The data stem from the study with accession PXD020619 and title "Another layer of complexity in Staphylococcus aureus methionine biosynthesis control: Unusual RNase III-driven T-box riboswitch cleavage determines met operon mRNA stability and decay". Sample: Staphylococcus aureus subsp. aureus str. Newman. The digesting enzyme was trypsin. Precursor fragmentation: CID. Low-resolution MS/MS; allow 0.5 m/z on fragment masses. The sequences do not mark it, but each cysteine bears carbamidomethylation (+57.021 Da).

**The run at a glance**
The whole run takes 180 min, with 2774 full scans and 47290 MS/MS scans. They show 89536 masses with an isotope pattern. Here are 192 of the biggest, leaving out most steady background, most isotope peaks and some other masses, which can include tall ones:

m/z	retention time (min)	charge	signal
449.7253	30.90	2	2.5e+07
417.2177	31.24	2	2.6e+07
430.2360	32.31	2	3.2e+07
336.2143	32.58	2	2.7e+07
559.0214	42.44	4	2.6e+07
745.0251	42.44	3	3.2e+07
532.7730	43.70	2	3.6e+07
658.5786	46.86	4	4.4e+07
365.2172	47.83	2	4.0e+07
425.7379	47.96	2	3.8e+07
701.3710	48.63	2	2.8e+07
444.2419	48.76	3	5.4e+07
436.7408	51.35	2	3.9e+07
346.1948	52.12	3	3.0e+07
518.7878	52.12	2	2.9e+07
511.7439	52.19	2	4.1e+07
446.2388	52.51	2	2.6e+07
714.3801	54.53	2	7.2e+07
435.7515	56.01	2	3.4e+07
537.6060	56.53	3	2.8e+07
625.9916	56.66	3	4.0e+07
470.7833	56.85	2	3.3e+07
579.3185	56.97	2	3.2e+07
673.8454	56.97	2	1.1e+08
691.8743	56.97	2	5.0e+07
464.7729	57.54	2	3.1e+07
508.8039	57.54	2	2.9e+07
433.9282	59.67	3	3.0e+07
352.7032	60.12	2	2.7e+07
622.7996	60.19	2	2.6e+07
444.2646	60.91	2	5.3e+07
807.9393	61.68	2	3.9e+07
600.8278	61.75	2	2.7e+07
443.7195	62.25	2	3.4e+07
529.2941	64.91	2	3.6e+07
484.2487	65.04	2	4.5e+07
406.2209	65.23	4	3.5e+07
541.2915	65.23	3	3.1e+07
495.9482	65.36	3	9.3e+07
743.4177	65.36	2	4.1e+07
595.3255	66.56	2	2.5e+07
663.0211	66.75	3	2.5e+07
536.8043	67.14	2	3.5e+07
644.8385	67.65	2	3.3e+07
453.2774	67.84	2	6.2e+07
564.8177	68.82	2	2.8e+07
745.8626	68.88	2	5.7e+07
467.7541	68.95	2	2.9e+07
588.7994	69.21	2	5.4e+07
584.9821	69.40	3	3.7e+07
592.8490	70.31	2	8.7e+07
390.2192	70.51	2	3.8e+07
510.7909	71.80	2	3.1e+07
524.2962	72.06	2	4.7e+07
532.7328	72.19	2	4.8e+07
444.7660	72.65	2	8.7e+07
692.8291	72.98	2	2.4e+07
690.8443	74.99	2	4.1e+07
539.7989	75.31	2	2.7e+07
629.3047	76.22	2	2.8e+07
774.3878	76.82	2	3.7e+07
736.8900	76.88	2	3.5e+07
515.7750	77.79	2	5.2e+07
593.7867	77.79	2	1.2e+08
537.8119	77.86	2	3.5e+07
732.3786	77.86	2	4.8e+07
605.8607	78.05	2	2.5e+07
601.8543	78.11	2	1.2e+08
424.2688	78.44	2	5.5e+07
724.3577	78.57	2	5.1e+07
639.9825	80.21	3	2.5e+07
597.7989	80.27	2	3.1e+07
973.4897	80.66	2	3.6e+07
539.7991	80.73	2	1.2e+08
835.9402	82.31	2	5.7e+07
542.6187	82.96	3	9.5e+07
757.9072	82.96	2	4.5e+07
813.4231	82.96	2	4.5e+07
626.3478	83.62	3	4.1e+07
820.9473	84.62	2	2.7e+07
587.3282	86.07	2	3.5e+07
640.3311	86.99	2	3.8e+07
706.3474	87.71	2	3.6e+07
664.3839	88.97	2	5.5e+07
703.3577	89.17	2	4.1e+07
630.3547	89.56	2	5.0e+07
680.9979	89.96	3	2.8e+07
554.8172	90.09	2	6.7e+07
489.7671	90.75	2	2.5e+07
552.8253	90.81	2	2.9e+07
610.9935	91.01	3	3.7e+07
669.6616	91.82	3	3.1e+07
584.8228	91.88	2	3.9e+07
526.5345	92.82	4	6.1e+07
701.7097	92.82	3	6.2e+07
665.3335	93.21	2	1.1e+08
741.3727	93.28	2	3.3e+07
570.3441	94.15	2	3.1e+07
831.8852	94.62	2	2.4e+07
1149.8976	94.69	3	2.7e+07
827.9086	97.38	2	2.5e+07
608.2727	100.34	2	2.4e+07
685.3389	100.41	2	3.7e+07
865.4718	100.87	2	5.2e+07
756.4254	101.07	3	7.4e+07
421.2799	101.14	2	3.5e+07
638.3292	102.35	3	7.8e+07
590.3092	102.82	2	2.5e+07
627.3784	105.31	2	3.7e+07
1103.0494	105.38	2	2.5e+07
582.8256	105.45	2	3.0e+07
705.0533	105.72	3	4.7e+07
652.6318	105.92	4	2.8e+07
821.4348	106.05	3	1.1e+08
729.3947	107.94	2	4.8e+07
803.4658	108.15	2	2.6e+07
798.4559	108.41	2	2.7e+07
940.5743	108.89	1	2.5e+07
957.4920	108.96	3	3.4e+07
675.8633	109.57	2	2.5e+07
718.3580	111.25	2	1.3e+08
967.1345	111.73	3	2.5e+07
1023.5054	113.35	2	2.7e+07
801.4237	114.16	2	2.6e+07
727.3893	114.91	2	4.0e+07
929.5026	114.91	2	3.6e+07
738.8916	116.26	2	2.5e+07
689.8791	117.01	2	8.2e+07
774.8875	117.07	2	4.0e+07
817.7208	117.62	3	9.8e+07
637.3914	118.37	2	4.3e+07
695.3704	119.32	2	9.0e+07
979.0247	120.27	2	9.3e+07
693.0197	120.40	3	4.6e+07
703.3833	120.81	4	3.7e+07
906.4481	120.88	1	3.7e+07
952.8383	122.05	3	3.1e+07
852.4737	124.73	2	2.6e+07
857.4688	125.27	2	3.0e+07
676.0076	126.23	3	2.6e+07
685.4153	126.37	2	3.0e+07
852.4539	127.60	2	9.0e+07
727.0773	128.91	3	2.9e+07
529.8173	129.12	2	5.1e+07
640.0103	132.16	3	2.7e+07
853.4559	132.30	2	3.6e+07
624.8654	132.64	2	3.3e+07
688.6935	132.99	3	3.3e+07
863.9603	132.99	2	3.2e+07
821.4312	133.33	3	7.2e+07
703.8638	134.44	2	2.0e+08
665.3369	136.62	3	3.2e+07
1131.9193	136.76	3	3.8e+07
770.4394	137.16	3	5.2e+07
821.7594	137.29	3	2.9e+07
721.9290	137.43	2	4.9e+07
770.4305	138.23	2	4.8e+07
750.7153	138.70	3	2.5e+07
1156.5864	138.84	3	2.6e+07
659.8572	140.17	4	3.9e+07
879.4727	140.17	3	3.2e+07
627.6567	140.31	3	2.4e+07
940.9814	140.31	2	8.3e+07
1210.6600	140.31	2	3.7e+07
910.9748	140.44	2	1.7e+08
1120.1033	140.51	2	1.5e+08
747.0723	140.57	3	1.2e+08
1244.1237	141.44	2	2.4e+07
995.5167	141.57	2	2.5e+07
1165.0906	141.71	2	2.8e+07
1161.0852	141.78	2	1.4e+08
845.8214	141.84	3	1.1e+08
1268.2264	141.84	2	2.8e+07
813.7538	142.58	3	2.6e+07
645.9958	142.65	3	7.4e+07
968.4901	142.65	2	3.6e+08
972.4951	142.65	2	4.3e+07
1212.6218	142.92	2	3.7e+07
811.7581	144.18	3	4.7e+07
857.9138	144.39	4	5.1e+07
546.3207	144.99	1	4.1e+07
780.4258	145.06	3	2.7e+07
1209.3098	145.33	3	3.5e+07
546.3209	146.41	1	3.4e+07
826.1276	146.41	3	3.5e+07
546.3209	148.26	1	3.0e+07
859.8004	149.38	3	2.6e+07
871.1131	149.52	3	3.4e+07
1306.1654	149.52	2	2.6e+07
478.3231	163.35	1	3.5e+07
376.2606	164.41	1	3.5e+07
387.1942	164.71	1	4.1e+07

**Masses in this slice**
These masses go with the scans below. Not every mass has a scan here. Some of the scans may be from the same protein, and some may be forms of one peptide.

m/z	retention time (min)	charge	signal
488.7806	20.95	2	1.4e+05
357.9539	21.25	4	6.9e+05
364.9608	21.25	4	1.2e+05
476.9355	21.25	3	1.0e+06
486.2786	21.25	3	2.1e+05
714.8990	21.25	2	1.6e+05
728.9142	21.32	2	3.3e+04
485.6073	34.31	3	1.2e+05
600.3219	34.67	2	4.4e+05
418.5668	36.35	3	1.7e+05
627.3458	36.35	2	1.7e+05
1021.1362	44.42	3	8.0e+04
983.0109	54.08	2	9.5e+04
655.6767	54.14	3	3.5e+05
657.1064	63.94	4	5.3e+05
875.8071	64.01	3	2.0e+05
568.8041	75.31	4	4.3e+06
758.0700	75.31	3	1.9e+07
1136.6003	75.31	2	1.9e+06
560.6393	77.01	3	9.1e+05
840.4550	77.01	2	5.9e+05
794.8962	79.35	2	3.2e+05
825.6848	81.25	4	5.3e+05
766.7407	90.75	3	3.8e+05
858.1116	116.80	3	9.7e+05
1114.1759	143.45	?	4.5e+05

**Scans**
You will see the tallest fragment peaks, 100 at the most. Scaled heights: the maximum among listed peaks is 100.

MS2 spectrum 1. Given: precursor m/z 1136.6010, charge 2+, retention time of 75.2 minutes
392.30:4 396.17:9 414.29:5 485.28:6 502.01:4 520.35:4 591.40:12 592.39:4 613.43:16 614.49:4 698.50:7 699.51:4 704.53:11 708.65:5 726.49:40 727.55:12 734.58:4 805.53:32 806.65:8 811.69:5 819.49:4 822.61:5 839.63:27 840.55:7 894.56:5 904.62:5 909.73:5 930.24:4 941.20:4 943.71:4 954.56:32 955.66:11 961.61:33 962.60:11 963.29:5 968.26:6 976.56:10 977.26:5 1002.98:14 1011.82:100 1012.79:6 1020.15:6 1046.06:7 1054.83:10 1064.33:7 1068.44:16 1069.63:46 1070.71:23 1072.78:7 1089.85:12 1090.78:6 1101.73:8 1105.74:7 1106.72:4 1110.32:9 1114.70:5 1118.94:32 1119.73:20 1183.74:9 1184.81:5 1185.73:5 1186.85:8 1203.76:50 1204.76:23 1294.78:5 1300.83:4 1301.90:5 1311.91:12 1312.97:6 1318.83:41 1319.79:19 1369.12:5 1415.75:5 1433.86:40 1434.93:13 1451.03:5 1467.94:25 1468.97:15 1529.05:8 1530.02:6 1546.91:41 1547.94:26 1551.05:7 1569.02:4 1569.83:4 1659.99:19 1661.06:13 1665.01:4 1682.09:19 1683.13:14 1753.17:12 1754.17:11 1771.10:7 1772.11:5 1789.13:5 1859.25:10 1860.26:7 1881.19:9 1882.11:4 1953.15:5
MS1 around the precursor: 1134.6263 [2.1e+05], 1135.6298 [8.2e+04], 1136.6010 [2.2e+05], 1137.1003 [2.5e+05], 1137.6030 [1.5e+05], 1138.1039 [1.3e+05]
Peptide call: HIYAQIIDDNKGVTLAQASSK [99%]
Source protein: Large ribosomal subunit protein uL18 (rplR, A6QJ76)
Assigned peaks:
  392.30 y4
  396.17 b3-H2O
  414.29 b3
  485.28 b4
  520.35 y5
  591.40 y6
  592.39 y6 iso1
  613.43 b5
  614.49 b5 iso1
  698.50 a6
  704.53 y7
  726.49 b6
  727.55 b6 iso1
  805.53 y8
  806.65 y8 iso1
  811.69 a7
  822.61 b7-NH3
  839.63 b7
  840.55 b7 iso1
  894.56 y17(2+)
  904.62 y9
  930.24 y18(2+)
  943.71 y10-H2O
  954.56 b8
  955.66 b8 iso1
  961.61 y10
  962.60 y10 iso1
  976.56 b18(2+)
  1011.82 y19(2+)
  1068.44 y20(2+)
  1069.63 b9
  1070.71 b9 iso1
  1072.78 y11-NH3
  1089.85 y11
  1090.78 y11 iso1
  1183.74 b10
  1184.81 b10 iso1
  1203.76 y12
  1204.76 y12 iso1
  1294.78 b11-NH3
  1300.83 y13-H2O
  1311.91 b11
  1312.97 b11 iso1
  1318.83 y13
  1319.79 y13 iso1
  1415.75 y14-H2O
  1433.86 y14
  1434.93 y14 iso1
  1467.94 b13
  1468.97 b13 iso1
  1546.91 y15
  1547.94 y15 iso1
  1569.02 b14
  1569.83 b14 iso1
  1659.99 y16
  1661.06 y16 iso1
  1665.01 b15-NH3
  1682.09 b15
  1683.13 b15 iso1
  1753.17 b16
  1754.17 b16 iso1
  1771.10 y17-NH3
  1772.11 y17-NH3 iso1
  1859.25 y18
  1860.26 y18 iso1
  1881.19 b17
  1882.11 b17 iso1

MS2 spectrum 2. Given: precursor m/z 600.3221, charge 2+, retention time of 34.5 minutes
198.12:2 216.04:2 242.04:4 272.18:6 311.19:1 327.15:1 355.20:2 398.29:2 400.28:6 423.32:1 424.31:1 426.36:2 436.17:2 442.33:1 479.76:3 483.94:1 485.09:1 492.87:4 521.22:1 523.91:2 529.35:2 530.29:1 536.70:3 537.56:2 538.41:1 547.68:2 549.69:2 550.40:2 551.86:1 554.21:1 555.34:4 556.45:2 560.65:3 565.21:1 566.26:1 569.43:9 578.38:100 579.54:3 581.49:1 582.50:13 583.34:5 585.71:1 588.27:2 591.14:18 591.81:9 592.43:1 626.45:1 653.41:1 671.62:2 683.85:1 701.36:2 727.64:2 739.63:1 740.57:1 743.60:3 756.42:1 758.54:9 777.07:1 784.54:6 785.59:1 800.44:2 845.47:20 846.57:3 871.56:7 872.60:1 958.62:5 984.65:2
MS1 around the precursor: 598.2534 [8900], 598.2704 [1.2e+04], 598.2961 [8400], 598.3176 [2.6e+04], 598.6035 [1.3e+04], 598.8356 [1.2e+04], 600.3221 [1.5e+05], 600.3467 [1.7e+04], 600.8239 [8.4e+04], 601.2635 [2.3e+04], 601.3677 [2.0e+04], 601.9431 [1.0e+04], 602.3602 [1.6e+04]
Peptide call: (+26)-TNLSGTAEKPR [80%]
Source protein: Large ribosomal subunit protein uL18 (rplR, A6QJ76), if the peptide is right
Assigned peaks:
  242.04 b2
  272.18 y2
  355.20 b3
  400.28 y3
  479.76 y9(2+)
  529.35 y4
  591.14 parent-H2O(2+)
  701.36 y6
  758.54 y7
  800.44 b8
  845.47 y8
  846.57 y8 iso1
  958.62 y9

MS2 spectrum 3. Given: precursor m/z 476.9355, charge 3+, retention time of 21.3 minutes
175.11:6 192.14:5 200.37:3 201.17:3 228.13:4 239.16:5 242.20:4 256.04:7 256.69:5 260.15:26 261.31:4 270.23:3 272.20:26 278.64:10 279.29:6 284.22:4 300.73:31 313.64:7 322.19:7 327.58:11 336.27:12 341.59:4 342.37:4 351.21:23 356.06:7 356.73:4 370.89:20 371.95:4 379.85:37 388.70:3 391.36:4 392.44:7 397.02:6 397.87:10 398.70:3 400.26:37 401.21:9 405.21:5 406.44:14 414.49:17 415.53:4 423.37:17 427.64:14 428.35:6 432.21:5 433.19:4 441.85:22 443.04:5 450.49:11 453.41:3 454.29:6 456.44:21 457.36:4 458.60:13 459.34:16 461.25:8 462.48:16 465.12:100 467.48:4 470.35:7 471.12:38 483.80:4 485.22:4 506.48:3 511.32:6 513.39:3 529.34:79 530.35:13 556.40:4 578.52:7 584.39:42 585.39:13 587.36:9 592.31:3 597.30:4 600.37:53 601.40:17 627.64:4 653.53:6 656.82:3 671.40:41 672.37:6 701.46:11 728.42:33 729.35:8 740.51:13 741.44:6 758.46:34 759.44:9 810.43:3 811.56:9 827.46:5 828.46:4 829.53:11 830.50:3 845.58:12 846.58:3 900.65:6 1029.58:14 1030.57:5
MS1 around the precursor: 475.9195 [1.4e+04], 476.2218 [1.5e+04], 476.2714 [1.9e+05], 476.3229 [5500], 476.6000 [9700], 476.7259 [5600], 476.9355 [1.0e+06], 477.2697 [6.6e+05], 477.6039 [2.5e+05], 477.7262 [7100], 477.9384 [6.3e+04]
Peptide call: VRTNLSGTAEKPR [99%]
Source protein: Large ribosomal subunit protein uL18 (rplR, A6QJ76)
Assigned peaks:
  175.11 y1
  239.16 b2-NH3
  272.20 y2
  300.73 y5(2+)
  336.27 b6(2+)
  351.21 y6(2+)
  370.89 y7-H2O(2+)
  379.85 y7(2+)
  400.26 y3
  401.21 y3 iso1
  406.44 b8-H2O(2+)
  423.37 y8(2+)
  441.85 b9-H2O(2+)
  454.29 b4-NH3
  471.12 parent-H2O(3+)
  511.32 y4-H2O
  529.34 y4
  530.35 y4 iso1
  584.39 b5
  585.39 b5 iso1
  587.36 y11(2+)
  600.37 y5
  601.40 y5 iso1
  671.40 b6
  672.37 b6 iso1
  701.46 y6
  728.42 b7
  729.35 b7 iso1
  758.46 y7
  759.44 y7 iso1
  829.53 b8
  830.50 b8 iso1
  845.58 y8
  846.58 y8 iso1
  900.65 b9
  1029.58 b10
  1030.57 b10 iso1

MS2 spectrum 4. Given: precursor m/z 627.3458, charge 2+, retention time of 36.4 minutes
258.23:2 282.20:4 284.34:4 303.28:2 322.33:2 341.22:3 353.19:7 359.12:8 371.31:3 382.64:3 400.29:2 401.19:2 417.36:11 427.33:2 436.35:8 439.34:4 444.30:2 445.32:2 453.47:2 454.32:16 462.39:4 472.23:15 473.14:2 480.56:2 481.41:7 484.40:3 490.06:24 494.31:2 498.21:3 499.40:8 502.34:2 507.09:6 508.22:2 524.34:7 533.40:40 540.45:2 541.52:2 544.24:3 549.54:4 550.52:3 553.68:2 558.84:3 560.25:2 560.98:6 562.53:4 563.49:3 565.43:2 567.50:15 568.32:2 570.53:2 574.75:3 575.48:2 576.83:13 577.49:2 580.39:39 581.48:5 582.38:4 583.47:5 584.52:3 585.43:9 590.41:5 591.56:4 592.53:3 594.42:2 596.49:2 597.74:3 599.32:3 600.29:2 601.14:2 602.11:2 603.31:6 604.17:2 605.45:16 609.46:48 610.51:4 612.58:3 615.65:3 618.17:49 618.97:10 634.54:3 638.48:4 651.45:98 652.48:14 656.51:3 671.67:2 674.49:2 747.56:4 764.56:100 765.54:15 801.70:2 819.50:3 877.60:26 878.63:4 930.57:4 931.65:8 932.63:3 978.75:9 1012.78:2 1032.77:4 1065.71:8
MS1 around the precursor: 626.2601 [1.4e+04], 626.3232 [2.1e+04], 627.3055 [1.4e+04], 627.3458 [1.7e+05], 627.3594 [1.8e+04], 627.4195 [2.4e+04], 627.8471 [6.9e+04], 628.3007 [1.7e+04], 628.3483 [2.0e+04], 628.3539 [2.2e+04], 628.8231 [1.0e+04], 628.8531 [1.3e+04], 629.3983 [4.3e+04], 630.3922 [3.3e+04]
Peptide call: TSSTLIAYNKR [99%]
Source protein: Sucrose-6-phosphate hydrolase (scrB, A0A0H3K9M9)
Assigned peaks:
  258.23 b3-H2O
  303.28 y2
  400.29 y3-NH3
  417.36 y3
  472.23 b5-H2O
  473.14 b5-H2O iso1
  490.06 y8(2+)
  533.40 y9(2+)
  576.83 y10(2+)
  580.39 y4
  581.48 y4 iso1
  585.43 b6-H2O
  618.17 parent-H2O(2+)
  651.45 y5
  652.48 y5 iso1
  656.51 b7-H2O
  674.49 b7
  764.56 y6
  765.54 y6 iso1
  819.50 b8-H2O
  877.60 y7
  878.63 y7 iso1
  978.75 y8
  1065.71 y9

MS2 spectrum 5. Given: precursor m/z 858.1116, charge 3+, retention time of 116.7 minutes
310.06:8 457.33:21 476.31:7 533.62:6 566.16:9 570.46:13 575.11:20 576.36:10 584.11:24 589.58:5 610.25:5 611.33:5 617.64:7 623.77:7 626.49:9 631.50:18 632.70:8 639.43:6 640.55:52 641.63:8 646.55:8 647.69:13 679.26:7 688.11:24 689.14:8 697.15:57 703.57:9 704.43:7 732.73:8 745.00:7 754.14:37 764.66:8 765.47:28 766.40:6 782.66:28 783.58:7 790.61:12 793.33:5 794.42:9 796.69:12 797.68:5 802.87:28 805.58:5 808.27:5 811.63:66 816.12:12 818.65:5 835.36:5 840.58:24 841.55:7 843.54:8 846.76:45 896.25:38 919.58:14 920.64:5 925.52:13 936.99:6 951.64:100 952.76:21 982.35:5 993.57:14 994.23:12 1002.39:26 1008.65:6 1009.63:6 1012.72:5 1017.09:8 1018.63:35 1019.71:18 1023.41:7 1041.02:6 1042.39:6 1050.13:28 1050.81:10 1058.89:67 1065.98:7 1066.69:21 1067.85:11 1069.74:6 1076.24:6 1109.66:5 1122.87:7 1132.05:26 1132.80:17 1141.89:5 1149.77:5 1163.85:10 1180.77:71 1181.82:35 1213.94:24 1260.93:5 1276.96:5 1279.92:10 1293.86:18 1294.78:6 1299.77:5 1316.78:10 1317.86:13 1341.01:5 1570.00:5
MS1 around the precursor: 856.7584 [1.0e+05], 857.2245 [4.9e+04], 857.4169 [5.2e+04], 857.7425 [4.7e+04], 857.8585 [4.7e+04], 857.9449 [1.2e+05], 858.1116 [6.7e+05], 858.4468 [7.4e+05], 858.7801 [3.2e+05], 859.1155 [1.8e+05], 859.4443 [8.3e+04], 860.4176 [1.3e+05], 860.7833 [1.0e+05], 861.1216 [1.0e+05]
Peptide call: QQFHIQPETGLLNDPNGLIFYK [99%]
Source protein: Sucrose-6-phosphate hydrolase (scrB, A0A0H3K9M9)
Assigned peaks:
  457.33 y3
  570.46 y4
  584.11 b10(2+)
  626.49 a5
  631.50 b11-H2O(2+)
  640.55 b11(2+)
  647.69 y11(2+)
  688.11 b12-H2O(2+)
  697.15 b12(2+)
  732.73 y13(2+)
  745.00 b13-H2O(2+)
  754.14 b13(2+)
  765.47 b6-NH3
  766.40 b6-NH3 iso1
  811.63 b14(2+)
  896.25 y16(2+)
  951.64 y8
  952.76 y8 iso1
  1002.39 b18(2+)
  1008.65 b8
  1058.89 b19(2+)
  1066.69 y9
  1067.85 y9 iso1
  1109.66 b9
  1132.05 b20(2+)
  1180.77 y10
  1181.82 y10 iso1
  1213.94 b21(2+) or y21-H2O(2+)
  1293.86 y11
  1294.78 y11 iso1

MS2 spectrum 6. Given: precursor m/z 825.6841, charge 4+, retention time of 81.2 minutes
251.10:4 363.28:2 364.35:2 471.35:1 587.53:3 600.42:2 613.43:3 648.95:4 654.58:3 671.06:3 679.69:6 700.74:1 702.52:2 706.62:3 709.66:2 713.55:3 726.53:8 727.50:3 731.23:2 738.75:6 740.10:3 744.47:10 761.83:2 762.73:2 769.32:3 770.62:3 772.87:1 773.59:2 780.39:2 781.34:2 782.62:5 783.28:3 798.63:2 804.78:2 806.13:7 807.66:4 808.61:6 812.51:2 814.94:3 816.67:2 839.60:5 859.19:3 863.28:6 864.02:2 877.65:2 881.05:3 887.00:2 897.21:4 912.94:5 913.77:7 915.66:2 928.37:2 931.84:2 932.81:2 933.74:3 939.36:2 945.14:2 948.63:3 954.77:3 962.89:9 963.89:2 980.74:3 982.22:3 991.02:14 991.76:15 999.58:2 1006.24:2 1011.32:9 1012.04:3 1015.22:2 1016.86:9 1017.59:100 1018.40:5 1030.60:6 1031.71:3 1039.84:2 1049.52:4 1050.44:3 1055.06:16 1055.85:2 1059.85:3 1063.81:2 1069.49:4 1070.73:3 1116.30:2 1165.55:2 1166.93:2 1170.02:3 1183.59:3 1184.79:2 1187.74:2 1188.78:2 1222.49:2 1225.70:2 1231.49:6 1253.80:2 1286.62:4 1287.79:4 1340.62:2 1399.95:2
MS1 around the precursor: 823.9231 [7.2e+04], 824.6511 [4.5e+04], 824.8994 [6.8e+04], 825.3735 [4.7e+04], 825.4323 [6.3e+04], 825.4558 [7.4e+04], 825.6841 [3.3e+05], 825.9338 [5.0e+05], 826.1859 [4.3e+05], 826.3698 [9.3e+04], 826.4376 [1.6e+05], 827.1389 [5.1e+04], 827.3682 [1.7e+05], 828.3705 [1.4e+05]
Relative to scan 1, this peptide measures about 1027.52 Da heavier. Shared peaks include that scan's b5, b6, b7, b9 and b10.
Peptide call: HIYAQIIDDNK(+8)GVTLAQASSK(+8)DSDIATTATK(+8) [99%]
Source protein: Large ribosomal subunit protein uL18 (rplR, A6QJ76)
Assigned peaks:
  251.10 b2
  600.42 y6
  613.43 b5
  713.55 y7
  726.53 b6
  727.50 b6 iso1
  744.47 y22(3+)
  770.62 y15(2+)
  806.13 y16(2+)
  839.60 b7
  881.05 b16(2+)
  945.14 b17(2+)
  962.89 y19(2+)
  980.74 b18(2+)
  991.02 y20(2+)
  1011.32 y29-H2O(3+)
  1017.59 y29(3+)
  1030.60 y10
  1031.71 y10 iso1
  1055.06 y30(3+)
  1069.49 b9
  1183.59 b10
  1287.79 y25(2+)
  1340.62 y13

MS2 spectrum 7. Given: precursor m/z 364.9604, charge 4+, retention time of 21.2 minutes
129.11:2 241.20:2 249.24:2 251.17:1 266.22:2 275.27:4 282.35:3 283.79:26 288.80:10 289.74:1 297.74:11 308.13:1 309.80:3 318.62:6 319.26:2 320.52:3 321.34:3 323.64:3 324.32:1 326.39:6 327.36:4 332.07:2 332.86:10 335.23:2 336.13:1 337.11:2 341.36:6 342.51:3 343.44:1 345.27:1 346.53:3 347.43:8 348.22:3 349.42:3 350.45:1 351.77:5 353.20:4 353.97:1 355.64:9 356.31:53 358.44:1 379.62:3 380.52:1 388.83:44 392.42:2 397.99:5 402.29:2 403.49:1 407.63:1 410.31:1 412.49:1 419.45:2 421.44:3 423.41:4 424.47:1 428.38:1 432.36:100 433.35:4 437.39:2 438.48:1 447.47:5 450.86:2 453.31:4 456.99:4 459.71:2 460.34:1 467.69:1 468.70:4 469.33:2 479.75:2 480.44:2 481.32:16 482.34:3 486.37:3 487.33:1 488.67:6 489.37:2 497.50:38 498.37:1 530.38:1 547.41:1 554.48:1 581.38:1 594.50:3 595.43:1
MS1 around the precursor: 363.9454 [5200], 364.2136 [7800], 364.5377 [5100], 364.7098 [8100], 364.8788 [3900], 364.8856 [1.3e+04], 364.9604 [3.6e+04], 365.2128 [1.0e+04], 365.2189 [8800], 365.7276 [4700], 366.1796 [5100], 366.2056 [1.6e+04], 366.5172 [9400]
Peptide call: VR(+10)TNLSGTAEK(+8)PR(+10) [95%]
Source protein: Large ribosomal subunit protein uL18 (rplR, A6QJ76)
Assigned peaks:
  266.22 b2
  288.80 y8(3+) or b5-H2O(2+)
  297.74 b5(2+)
  388.83 y7(2+)
  432.36 y8(2+)
  481.32 b4
  482.34 b4 iso1
  594.50 b5
  595.43 b5 iso1

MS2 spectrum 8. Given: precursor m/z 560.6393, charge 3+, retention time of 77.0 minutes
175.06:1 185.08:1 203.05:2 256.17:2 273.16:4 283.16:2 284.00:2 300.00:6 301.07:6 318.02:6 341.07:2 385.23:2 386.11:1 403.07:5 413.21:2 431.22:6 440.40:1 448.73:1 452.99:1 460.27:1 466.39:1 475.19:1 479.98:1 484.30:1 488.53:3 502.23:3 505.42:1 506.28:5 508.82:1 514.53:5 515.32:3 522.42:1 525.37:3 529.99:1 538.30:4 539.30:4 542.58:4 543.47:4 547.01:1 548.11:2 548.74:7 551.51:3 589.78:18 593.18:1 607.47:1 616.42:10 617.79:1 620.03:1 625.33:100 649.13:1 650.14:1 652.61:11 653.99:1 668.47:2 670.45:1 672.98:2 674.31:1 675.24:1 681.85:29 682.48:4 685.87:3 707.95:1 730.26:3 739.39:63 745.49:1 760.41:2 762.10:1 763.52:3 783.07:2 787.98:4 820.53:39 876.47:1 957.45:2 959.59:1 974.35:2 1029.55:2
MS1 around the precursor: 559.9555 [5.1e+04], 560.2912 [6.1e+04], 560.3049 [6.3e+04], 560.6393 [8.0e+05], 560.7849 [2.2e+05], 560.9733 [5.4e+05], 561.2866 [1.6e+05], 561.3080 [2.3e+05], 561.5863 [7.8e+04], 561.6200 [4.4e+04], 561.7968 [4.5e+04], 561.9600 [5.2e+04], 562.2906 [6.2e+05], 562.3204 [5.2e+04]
Peptide call: DSDIATTATK(+8)VELATK(+8) [99%]
Source protein: Large ribosomal subunit protein uL18 (rplR, A6QJ76)
Assigned peaks:
  203.05 b2
  300.00 b3-H2O
  318.02 b3
  413.21 b4-H2O
  431.22 b4
  502.23 b5
  539.30 y10(2+)
  589.78 y11(2+)
  616.42 y12-H2O(2+)
  625.33 y12(2+)
  668.47 y6
  681.85 y13(2+)
  739.39 y14(2+)
  763.52 b15(2+)

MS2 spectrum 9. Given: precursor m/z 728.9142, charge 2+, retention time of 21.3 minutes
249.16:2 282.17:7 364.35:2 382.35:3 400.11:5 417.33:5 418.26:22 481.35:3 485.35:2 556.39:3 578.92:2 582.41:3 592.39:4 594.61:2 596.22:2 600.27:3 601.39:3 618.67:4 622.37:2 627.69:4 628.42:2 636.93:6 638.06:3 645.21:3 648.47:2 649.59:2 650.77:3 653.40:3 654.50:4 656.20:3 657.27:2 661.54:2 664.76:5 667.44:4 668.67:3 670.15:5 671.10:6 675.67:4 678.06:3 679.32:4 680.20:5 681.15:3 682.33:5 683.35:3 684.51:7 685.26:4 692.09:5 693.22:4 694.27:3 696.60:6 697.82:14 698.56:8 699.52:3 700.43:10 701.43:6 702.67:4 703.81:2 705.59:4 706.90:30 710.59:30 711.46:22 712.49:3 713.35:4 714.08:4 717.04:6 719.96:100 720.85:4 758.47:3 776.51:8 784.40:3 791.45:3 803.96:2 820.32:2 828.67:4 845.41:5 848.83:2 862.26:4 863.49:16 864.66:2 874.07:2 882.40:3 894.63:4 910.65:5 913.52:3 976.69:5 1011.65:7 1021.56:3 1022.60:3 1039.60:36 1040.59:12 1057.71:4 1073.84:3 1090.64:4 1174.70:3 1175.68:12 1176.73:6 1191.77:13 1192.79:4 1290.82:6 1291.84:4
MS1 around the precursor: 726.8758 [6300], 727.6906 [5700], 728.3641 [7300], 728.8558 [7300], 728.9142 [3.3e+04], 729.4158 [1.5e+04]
Peptide call: VR(+10)TNLSGTAEK(+8)PR(+10) [99%]
Source protein: Large ribosomal subunit protein uL18 (rplR, A6QJ76)
Assigned peaks:
  249.16 b2-NH3
  282.17 y2
  418.26 y3
  481.35 b4
  601.39 y5-NH3
  719.96 parent-H2O(2+)
  758.47 y7-H2O
  776.51 y7
  863.49 y8
  864.66 y8 iso1
  1021.56 b10-H2O
  1039.60 b10
  1040.59 b10 iso1
  1090.64 y10
  1174.70 y11-NH3
  1175.68 b11
  1176.73 b11 iso1
  1191.77 y11
  1192.79 y11 iso1

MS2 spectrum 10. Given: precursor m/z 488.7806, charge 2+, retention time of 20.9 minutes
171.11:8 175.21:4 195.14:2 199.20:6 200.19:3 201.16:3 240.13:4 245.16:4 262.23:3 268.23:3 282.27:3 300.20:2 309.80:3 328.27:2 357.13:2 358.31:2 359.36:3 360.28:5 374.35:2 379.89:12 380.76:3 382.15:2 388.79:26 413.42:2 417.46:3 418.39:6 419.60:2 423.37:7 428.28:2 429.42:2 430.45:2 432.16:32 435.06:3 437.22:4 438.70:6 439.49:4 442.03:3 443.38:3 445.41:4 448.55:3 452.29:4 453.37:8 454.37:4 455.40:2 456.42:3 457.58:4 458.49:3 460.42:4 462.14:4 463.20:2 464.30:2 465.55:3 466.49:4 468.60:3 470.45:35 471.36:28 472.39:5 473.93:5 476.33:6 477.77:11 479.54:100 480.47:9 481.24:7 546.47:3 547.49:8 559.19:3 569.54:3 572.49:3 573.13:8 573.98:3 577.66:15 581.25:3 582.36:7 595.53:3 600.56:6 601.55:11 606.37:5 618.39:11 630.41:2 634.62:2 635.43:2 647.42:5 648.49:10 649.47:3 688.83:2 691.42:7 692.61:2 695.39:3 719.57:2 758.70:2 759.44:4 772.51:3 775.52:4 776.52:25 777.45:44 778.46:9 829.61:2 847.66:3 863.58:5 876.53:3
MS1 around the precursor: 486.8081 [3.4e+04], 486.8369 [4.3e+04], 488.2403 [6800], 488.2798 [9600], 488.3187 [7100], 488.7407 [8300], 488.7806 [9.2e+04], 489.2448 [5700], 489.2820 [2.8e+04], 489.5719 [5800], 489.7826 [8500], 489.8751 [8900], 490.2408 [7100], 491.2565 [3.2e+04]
Compared with scan 9, the neutral mass is about 480.27 Da lighter. The peaks in common include scan 9's y2, y3, y7 and y8. Shifted by that mass: that scan's b11 to 695.39 (b7 here).
Peptide call: LSGTAEK(+8)PR(+10) [99%]
Source protein: Large ribosomal subunit protein uL18 (rplR, A6QJ76)
Assigned peaks:
  282.27 y2
  359.36 b4
  379.89 y7-H2O(2+)
  388.79 y7(2+)
  418.39 y3
  432.16 y8(2+)
  479.54 parent-H2O(2+)
  547.49 y4
  601.55 y5-NH3
  618.39 y5
  695.39 b7
  719.57 y6
  775.52 b8-NH3
  776.52 y7
  863.58 y8

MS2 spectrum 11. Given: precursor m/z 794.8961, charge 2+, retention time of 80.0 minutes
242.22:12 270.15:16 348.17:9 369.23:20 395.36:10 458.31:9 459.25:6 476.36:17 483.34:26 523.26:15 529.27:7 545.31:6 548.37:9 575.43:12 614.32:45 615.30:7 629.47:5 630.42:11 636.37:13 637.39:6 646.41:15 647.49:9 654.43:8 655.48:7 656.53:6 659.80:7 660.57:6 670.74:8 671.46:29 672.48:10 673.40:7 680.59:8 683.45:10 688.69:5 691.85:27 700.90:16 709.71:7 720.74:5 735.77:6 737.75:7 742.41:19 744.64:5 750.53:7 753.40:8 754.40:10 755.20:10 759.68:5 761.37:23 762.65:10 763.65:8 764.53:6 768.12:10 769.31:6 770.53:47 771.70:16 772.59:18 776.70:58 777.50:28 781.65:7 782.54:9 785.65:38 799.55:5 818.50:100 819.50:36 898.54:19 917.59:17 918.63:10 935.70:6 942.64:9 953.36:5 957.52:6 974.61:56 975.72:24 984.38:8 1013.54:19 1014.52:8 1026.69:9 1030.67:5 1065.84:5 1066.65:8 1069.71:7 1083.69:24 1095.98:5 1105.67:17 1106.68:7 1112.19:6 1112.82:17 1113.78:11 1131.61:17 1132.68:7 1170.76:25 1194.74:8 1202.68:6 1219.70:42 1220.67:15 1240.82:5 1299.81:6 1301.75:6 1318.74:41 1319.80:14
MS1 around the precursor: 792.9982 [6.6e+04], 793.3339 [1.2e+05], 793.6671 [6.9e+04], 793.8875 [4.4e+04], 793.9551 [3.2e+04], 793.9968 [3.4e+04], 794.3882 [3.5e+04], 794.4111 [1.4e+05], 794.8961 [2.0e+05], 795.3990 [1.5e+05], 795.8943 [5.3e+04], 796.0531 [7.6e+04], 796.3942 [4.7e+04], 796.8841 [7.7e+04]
Peptide call: TSTESGQVYLQFTK [99%]
Source protein: Sucrose-6-phosphate hydrolase (scrB, A0A0H3K9M9)
Assigned peaks:
  395.36 y3
  523.26 y4
  545.31 b6-H2O
  636.37 y5
  637.39 y5 iso1
  700.90 y12(2+)
  744.64 y13(2+)
  781.65 y6-H2O
  782.54 y6-NH3
  785.65 parent-H2O(2+)
  799.55 y6
  898.54 y7
  953.36 b9
  1026.69 y8
  1083.69 y9
  1170.76 y10
  1194.74 b11
  1299.81 y11

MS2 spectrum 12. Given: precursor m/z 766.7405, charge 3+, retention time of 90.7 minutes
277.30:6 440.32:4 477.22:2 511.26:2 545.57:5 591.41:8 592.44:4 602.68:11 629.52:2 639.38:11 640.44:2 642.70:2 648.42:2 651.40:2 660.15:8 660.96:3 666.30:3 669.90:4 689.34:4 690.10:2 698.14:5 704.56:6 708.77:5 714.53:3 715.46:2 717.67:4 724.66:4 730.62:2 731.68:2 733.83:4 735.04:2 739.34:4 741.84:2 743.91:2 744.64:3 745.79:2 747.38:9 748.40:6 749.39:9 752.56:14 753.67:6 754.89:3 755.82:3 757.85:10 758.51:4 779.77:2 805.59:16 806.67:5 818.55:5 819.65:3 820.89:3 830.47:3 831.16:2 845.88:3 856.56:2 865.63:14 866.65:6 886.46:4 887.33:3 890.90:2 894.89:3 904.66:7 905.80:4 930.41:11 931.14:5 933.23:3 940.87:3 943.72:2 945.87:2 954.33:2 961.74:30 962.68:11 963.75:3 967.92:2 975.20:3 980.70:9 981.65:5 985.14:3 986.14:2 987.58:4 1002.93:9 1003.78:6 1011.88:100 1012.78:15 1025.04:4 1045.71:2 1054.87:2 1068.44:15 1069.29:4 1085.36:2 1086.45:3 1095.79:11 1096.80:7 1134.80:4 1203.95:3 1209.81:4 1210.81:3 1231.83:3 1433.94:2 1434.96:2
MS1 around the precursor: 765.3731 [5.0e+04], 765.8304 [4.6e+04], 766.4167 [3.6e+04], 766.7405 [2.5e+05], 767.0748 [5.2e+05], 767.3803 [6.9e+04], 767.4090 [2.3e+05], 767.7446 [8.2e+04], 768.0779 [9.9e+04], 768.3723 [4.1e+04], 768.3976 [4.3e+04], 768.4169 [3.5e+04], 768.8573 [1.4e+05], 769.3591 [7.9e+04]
Compared with scan 1, this peptide measures about 26.01 Da heavier. The peaks in common include scan 1's y7, y8, y9, y10, y14, y18(2+), y19(2+) and y20(2+). Moved by the same mass: that scan's b3 to 440.32, b5 to 639.38, b6 to 752.56, b7 to 865.63, b8 to 980.70.
Peptide call: (+26)-HIYAQIIDDNKGVTLAQASSK [85%]
Source protein: Large ribosomal subunit protein uL18 (rplR, A6QJ76)
Assigned peaks:
  277.30 b2
  440.32 b3
  545.57 y11(2+)
  591.41 y6
  592.44 y6 iso1
  602.68 y12(2+)
  639.38 b5
  640.44 b5 iso1
  660.15 y13(2+)
  704.56 y7
  747.38 b13(2+)
  752.56 b6
  753.67 b6 iso1
  805.59 y8
  806.67 y8 iso1
  865.63 b7
  866.65 b7 iso1
  904.66 y9
  905.80 y9 iso1
  930.41 y18(2+)
  961.74 y10
  980.70 b8
  981.65 b8 iso1
  1002.93 y19-H2O(2+)
  1011.88 y19(2+)
  1068.44 y20(2+)
  1095.79 b9
  1096.80 b9 iso1
  1209.81 b10
  1210.81 b10 iso1
  1433.94 y14
  1434.96 y14 iso1

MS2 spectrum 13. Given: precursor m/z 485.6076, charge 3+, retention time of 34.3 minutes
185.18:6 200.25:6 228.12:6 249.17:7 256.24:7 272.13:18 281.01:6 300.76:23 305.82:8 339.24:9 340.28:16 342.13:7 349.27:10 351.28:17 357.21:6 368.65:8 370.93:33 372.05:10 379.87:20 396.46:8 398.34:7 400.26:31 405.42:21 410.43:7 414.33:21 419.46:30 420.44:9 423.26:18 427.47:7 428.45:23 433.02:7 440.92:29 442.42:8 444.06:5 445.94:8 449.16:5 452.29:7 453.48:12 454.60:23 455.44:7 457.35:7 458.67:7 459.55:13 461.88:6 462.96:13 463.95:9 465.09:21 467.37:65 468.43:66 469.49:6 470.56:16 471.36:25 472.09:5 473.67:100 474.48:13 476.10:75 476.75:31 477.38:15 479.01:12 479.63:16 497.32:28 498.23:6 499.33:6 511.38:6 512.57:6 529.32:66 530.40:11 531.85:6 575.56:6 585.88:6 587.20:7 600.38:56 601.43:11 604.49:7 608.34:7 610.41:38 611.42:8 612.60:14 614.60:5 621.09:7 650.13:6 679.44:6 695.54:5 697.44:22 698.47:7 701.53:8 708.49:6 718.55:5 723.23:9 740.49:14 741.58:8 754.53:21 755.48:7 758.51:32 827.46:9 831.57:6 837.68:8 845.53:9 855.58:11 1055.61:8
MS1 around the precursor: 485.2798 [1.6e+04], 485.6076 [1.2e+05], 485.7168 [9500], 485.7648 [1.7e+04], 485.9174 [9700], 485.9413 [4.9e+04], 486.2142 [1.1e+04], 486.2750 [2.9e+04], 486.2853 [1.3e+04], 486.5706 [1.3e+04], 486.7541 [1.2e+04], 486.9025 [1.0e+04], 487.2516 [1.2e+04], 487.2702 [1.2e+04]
Peptide call: (+26)-VRTNLSGTAEKPR [50%]
Source protein: Large ribosomal subunit protein uL18 (rplR, A6QJ76), if the peptide is right
Assigned peaks:
  249.17 b4(2+)
  272.13 y2
  300.76 y5(2+)
  340.28 b6-H2O(2+)
  349.27 b6(2+)
  351.28 y6(2+)
  370.93 y7-H2O(2+)
  379.87 y7(2+)
  400.26 y3
  419.46 b8-H2O(2+)
  423.26 y8(2+)
  428.45 b8(2+)
  497.32 b4
  498.23 b4 iso1
  511.38 y4-H2O
  529.32 y4
  530.40 y4 iso1
  600.38 y5
  601.43 y5 iso1
  610.41 b5
  611.42 b5 iso1
  679.44 b6-H2O
  697.44 b6
  698.47 b6 iso1
  701.53 y6
  740.49 y7-H2O
  741.58 y7-H2O iso1
  754.53 b7
  755.48 b7 iso1
  758.51 y7
  827.46 y8-H2O or a8
  845.53 y8
  855.58 b8
  1055.61 b10

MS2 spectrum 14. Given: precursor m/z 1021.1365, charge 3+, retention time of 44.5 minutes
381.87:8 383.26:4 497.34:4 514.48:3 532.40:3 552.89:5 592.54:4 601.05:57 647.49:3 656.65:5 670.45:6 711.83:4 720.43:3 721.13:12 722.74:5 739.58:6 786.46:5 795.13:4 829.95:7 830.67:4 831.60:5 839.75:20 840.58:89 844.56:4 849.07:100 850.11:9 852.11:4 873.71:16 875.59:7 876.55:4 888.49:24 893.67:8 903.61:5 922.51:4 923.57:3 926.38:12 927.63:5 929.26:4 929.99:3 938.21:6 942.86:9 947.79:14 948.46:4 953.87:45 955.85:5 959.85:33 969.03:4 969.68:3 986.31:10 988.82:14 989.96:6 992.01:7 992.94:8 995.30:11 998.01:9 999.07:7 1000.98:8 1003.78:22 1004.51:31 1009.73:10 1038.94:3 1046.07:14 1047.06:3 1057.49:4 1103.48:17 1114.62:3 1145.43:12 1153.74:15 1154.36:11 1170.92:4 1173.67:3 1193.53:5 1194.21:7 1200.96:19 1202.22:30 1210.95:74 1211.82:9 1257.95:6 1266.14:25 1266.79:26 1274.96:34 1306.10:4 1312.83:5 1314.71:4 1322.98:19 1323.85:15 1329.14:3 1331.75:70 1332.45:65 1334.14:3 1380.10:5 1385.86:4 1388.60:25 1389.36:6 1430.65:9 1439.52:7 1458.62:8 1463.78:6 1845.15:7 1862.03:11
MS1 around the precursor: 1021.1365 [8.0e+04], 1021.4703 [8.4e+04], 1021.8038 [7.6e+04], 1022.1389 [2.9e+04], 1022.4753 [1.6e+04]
Peptide call: ANTLNQNTNDTESSNQEPSLQQDKEQK [99%]
Source protein: Uncharacterized protein (NWMN_2525, A0A0H3KJ48)
Assigned peaks:
  383.26 b4-NH3
  532.40 y4
  601.05 y10(2+)
  647.49 y5
  786.46 y13(2+)
  829.95 y14(2+)
  873.71 y15(2+)
  888.49 y23(3+)
  903.61 y7
  938.21 y16(2+)
  959.85 y25(3+)
  988.82 y17(2+)
  1046.07 y18(2+)
  1103.48 y9
  1153.74 y20(2+)
  1210.95 y21(2+)
  1274.96 y22(2+)
  1331.75 y23(2+)
  1388.60 y24(2+)
  1862.03 b17

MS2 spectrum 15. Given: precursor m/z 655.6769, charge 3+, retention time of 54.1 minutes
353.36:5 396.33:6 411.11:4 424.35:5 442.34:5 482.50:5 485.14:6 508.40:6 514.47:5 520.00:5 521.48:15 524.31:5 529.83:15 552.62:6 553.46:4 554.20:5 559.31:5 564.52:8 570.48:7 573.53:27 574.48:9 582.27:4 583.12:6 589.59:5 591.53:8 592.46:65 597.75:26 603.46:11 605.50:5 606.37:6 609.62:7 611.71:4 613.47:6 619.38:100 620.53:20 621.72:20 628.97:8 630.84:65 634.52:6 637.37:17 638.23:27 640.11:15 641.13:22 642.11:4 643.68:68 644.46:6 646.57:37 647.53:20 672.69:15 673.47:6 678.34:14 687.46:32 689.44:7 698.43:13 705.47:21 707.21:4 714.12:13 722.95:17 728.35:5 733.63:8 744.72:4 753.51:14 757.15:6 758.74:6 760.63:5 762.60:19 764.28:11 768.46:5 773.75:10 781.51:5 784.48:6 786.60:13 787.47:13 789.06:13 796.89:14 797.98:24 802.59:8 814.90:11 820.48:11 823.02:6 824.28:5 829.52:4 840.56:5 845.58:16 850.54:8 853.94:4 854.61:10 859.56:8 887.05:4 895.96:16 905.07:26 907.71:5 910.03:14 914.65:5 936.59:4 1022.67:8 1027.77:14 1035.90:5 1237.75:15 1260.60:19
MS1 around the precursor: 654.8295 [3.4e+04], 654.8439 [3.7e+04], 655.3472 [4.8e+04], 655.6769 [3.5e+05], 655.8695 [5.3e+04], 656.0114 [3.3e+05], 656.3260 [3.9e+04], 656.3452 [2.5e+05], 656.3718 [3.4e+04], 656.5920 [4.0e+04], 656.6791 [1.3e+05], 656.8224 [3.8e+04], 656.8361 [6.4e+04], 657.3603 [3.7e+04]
Peptide call: GVTLAQASSKDSDIATTATK [99%]
Source protein: Large ribosomal subunit protein uL18 (rplR, A6QJ76)
Assigned peaks:
  424.35 b5-H2O
  442.34 b5
  521.48 y5
  529.83 b11(2+)
  570.48 b6
  573.53 b12(2+)
  592.46 y6
  619.38 y12(2+)
  630.84 b13(2+)
  687.46 b14(2+)
  698.43 y14(2+)
  705.47 y7
  714.12 b15-H2O(2+)
  722.95 b15(2+)
  728.35 b8
  762.60 y15(2+)
  773.75 b16(2+)
  797.98 y16(2+)
  820.48 y8
  850.54 b18-H2O(2+)
  854.61 y17(2+)
  859.56 b18(2+)
  905.07 y18(2+)
  910.03 b19(2+)
  1022.67 y10
  1237.75 y12
  1260.60 b13

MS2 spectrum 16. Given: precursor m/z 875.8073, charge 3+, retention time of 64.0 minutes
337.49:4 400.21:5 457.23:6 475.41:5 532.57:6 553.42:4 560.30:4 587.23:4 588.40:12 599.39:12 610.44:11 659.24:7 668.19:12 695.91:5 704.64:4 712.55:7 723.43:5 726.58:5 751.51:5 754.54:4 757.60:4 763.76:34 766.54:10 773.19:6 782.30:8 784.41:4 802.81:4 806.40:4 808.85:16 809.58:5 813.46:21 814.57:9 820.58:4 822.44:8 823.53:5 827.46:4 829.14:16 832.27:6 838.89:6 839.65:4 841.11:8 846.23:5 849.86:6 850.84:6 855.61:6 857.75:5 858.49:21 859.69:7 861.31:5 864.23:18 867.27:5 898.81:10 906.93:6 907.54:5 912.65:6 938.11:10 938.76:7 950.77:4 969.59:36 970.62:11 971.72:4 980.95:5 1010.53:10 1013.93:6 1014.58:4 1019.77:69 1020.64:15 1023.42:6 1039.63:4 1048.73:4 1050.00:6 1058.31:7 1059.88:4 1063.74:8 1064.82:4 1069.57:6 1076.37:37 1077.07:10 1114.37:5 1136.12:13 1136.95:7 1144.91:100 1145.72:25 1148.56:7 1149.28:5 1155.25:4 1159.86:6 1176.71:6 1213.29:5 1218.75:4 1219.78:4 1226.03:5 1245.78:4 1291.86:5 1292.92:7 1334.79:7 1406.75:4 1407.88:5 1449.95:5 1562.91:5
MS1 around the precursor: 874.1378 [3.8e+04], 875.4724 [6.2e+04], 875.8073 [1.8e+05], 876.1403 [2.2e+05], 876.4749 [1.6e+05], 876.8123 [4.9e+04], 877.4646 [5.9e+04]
Peptide call: SNK(+8)HIYAQIIDDNK(+8)GVTLAQASSK(+8) [99%]
Source protein: Large ribosomal subunit protein uL18 (rplR, A6QJ76)
Assigned peaks:
  400.21 y4
  457.23 b4-H2O
  475.41 b4
  588.40 b5
  599.39 y6
  610.44 y12(2+)
  668.19 y13(2+)
  712.55 y7
  751.51 b6
  763.76 y21(3+)
  766.54 b21(3+)
  782.30 y15(2+)
  808.85 y22(3+)
  813.46 y8
  814.57 y8 iso1
  822.44 b7
  823.53 b7 iso1
  829.14 b14(2+)
  912.65 y9
  938.11 y18(2+)
  969.59 y10
  970.62 y10 iso1
  1010.53 y19-H2O(2+)
  1019.77 y19(2+)
  1063.74 b9
  1064.82 b9 iso1
  1076.37 y20(2+)
  1144.91 y21(2+)
  1149.28 b21(2+)
  1176.71 b10
  1219.78 y12
  1291.86 b11
  1334.79 y13
  1406.75 b12
  1562.91 y15

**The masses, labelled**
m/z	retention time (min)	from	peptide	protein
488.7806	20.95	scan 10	LSGTAEK(+8)PR(+10)	rplR
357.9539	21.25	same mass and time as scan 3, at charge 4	VRTNLSGTAEKPR	rplR
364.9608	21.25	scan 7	VR(+10)TNLSGTAEK(+8)PR(+10)	rplR
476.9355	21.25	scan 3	VRTNLSGTAEKPR	rplR
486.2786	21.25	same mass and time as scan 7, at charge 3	VR(+10)TNLSGTAEK(+8)PR(+10)	rplR
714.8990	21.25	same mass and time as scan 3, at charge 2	VRTNLSGTAEKPR	rplR
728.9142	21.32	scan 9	VR(+10)TNLSGTAEK(+8)PR(+10)	rplR
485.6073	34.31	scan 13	(+26)-VRTNLSGTAEKPR (only a guess)	rplR, if the peptide is right
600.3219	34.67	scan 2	(+26)-TNLSGTAEKPR (uncertain)	rplR, if the peptide is right
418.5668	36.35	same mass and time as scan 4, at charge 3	TSSTLIAYNKR	scrB
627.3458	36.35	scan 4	TSSTLIAYNKR	scrB
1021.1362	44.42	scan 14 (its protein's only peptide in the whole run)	ANTLNQNTNDTESSNQEPSLQQDKEQK	Uncharacterized protein (A0A0H3KJ48) (rests on one peptide)
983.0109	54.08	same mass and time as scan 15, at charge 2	GVTLAQASSKDSDIATTATK	rplR
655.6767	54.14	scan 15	GVTLAQASSKDSDIATTATK	rplR
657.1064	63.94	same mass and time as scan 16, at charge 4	SNK(+8)HIYAQIIDDNK(+8)GVTLAQASSK(+8)	rplR
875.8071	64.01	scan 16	SNK(+8)HIYAQIIDDNK(+8)GVTLAQASSK(+8)	rplR
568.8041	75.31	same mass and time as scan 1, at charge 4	HIYAQIIDDNKGVTLAQASSK	rplR
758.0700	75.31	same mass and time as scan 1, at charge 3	HIYAQIIDDNKGVTLAQASSK	rplR
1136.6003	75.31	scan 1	HIYAQIIDDNKGVTLAQASSK	rplR
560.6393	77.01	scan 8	DSDIATTATK(+8)VELATK(+8)	rplR
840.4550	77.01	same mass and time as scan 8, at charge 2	DSDIATTATK(+8)VELATK(+8)	rplR
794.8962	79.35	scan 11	TSTESGQVYLQFTK	scrB
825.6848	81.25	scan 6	HIYAQIIDDNK(+8)GVTLAQASSK(+8)DSDIATTATK(+8)	rplR
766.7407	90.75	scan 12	(+26)-HIYAQIIDDNKGVTLAQASSK	rplR
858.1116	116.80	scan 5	QQFHIQPETGLLNDPNGLIFYK	scrB
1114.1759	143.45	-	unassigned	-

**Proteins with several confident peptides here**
- Scans 1, 3, 6, 7, 8, 9, 10, 12, 15 and 16: 7 peptides of Large ribosomal subunit protein uL18 (rplR, A6QJ76). These scans cover residues 18-30 and 36-75 of its 119 residues. Scans 2 and 13 may belong here too.
- Scans 4, 5 and 11: 3 peptides of Sucrose-6-phosphate hydrolase (scrB, A0A0H3K9M9). These scans cover residues 35-56, 394-404 and 473-486 of its 494 residues.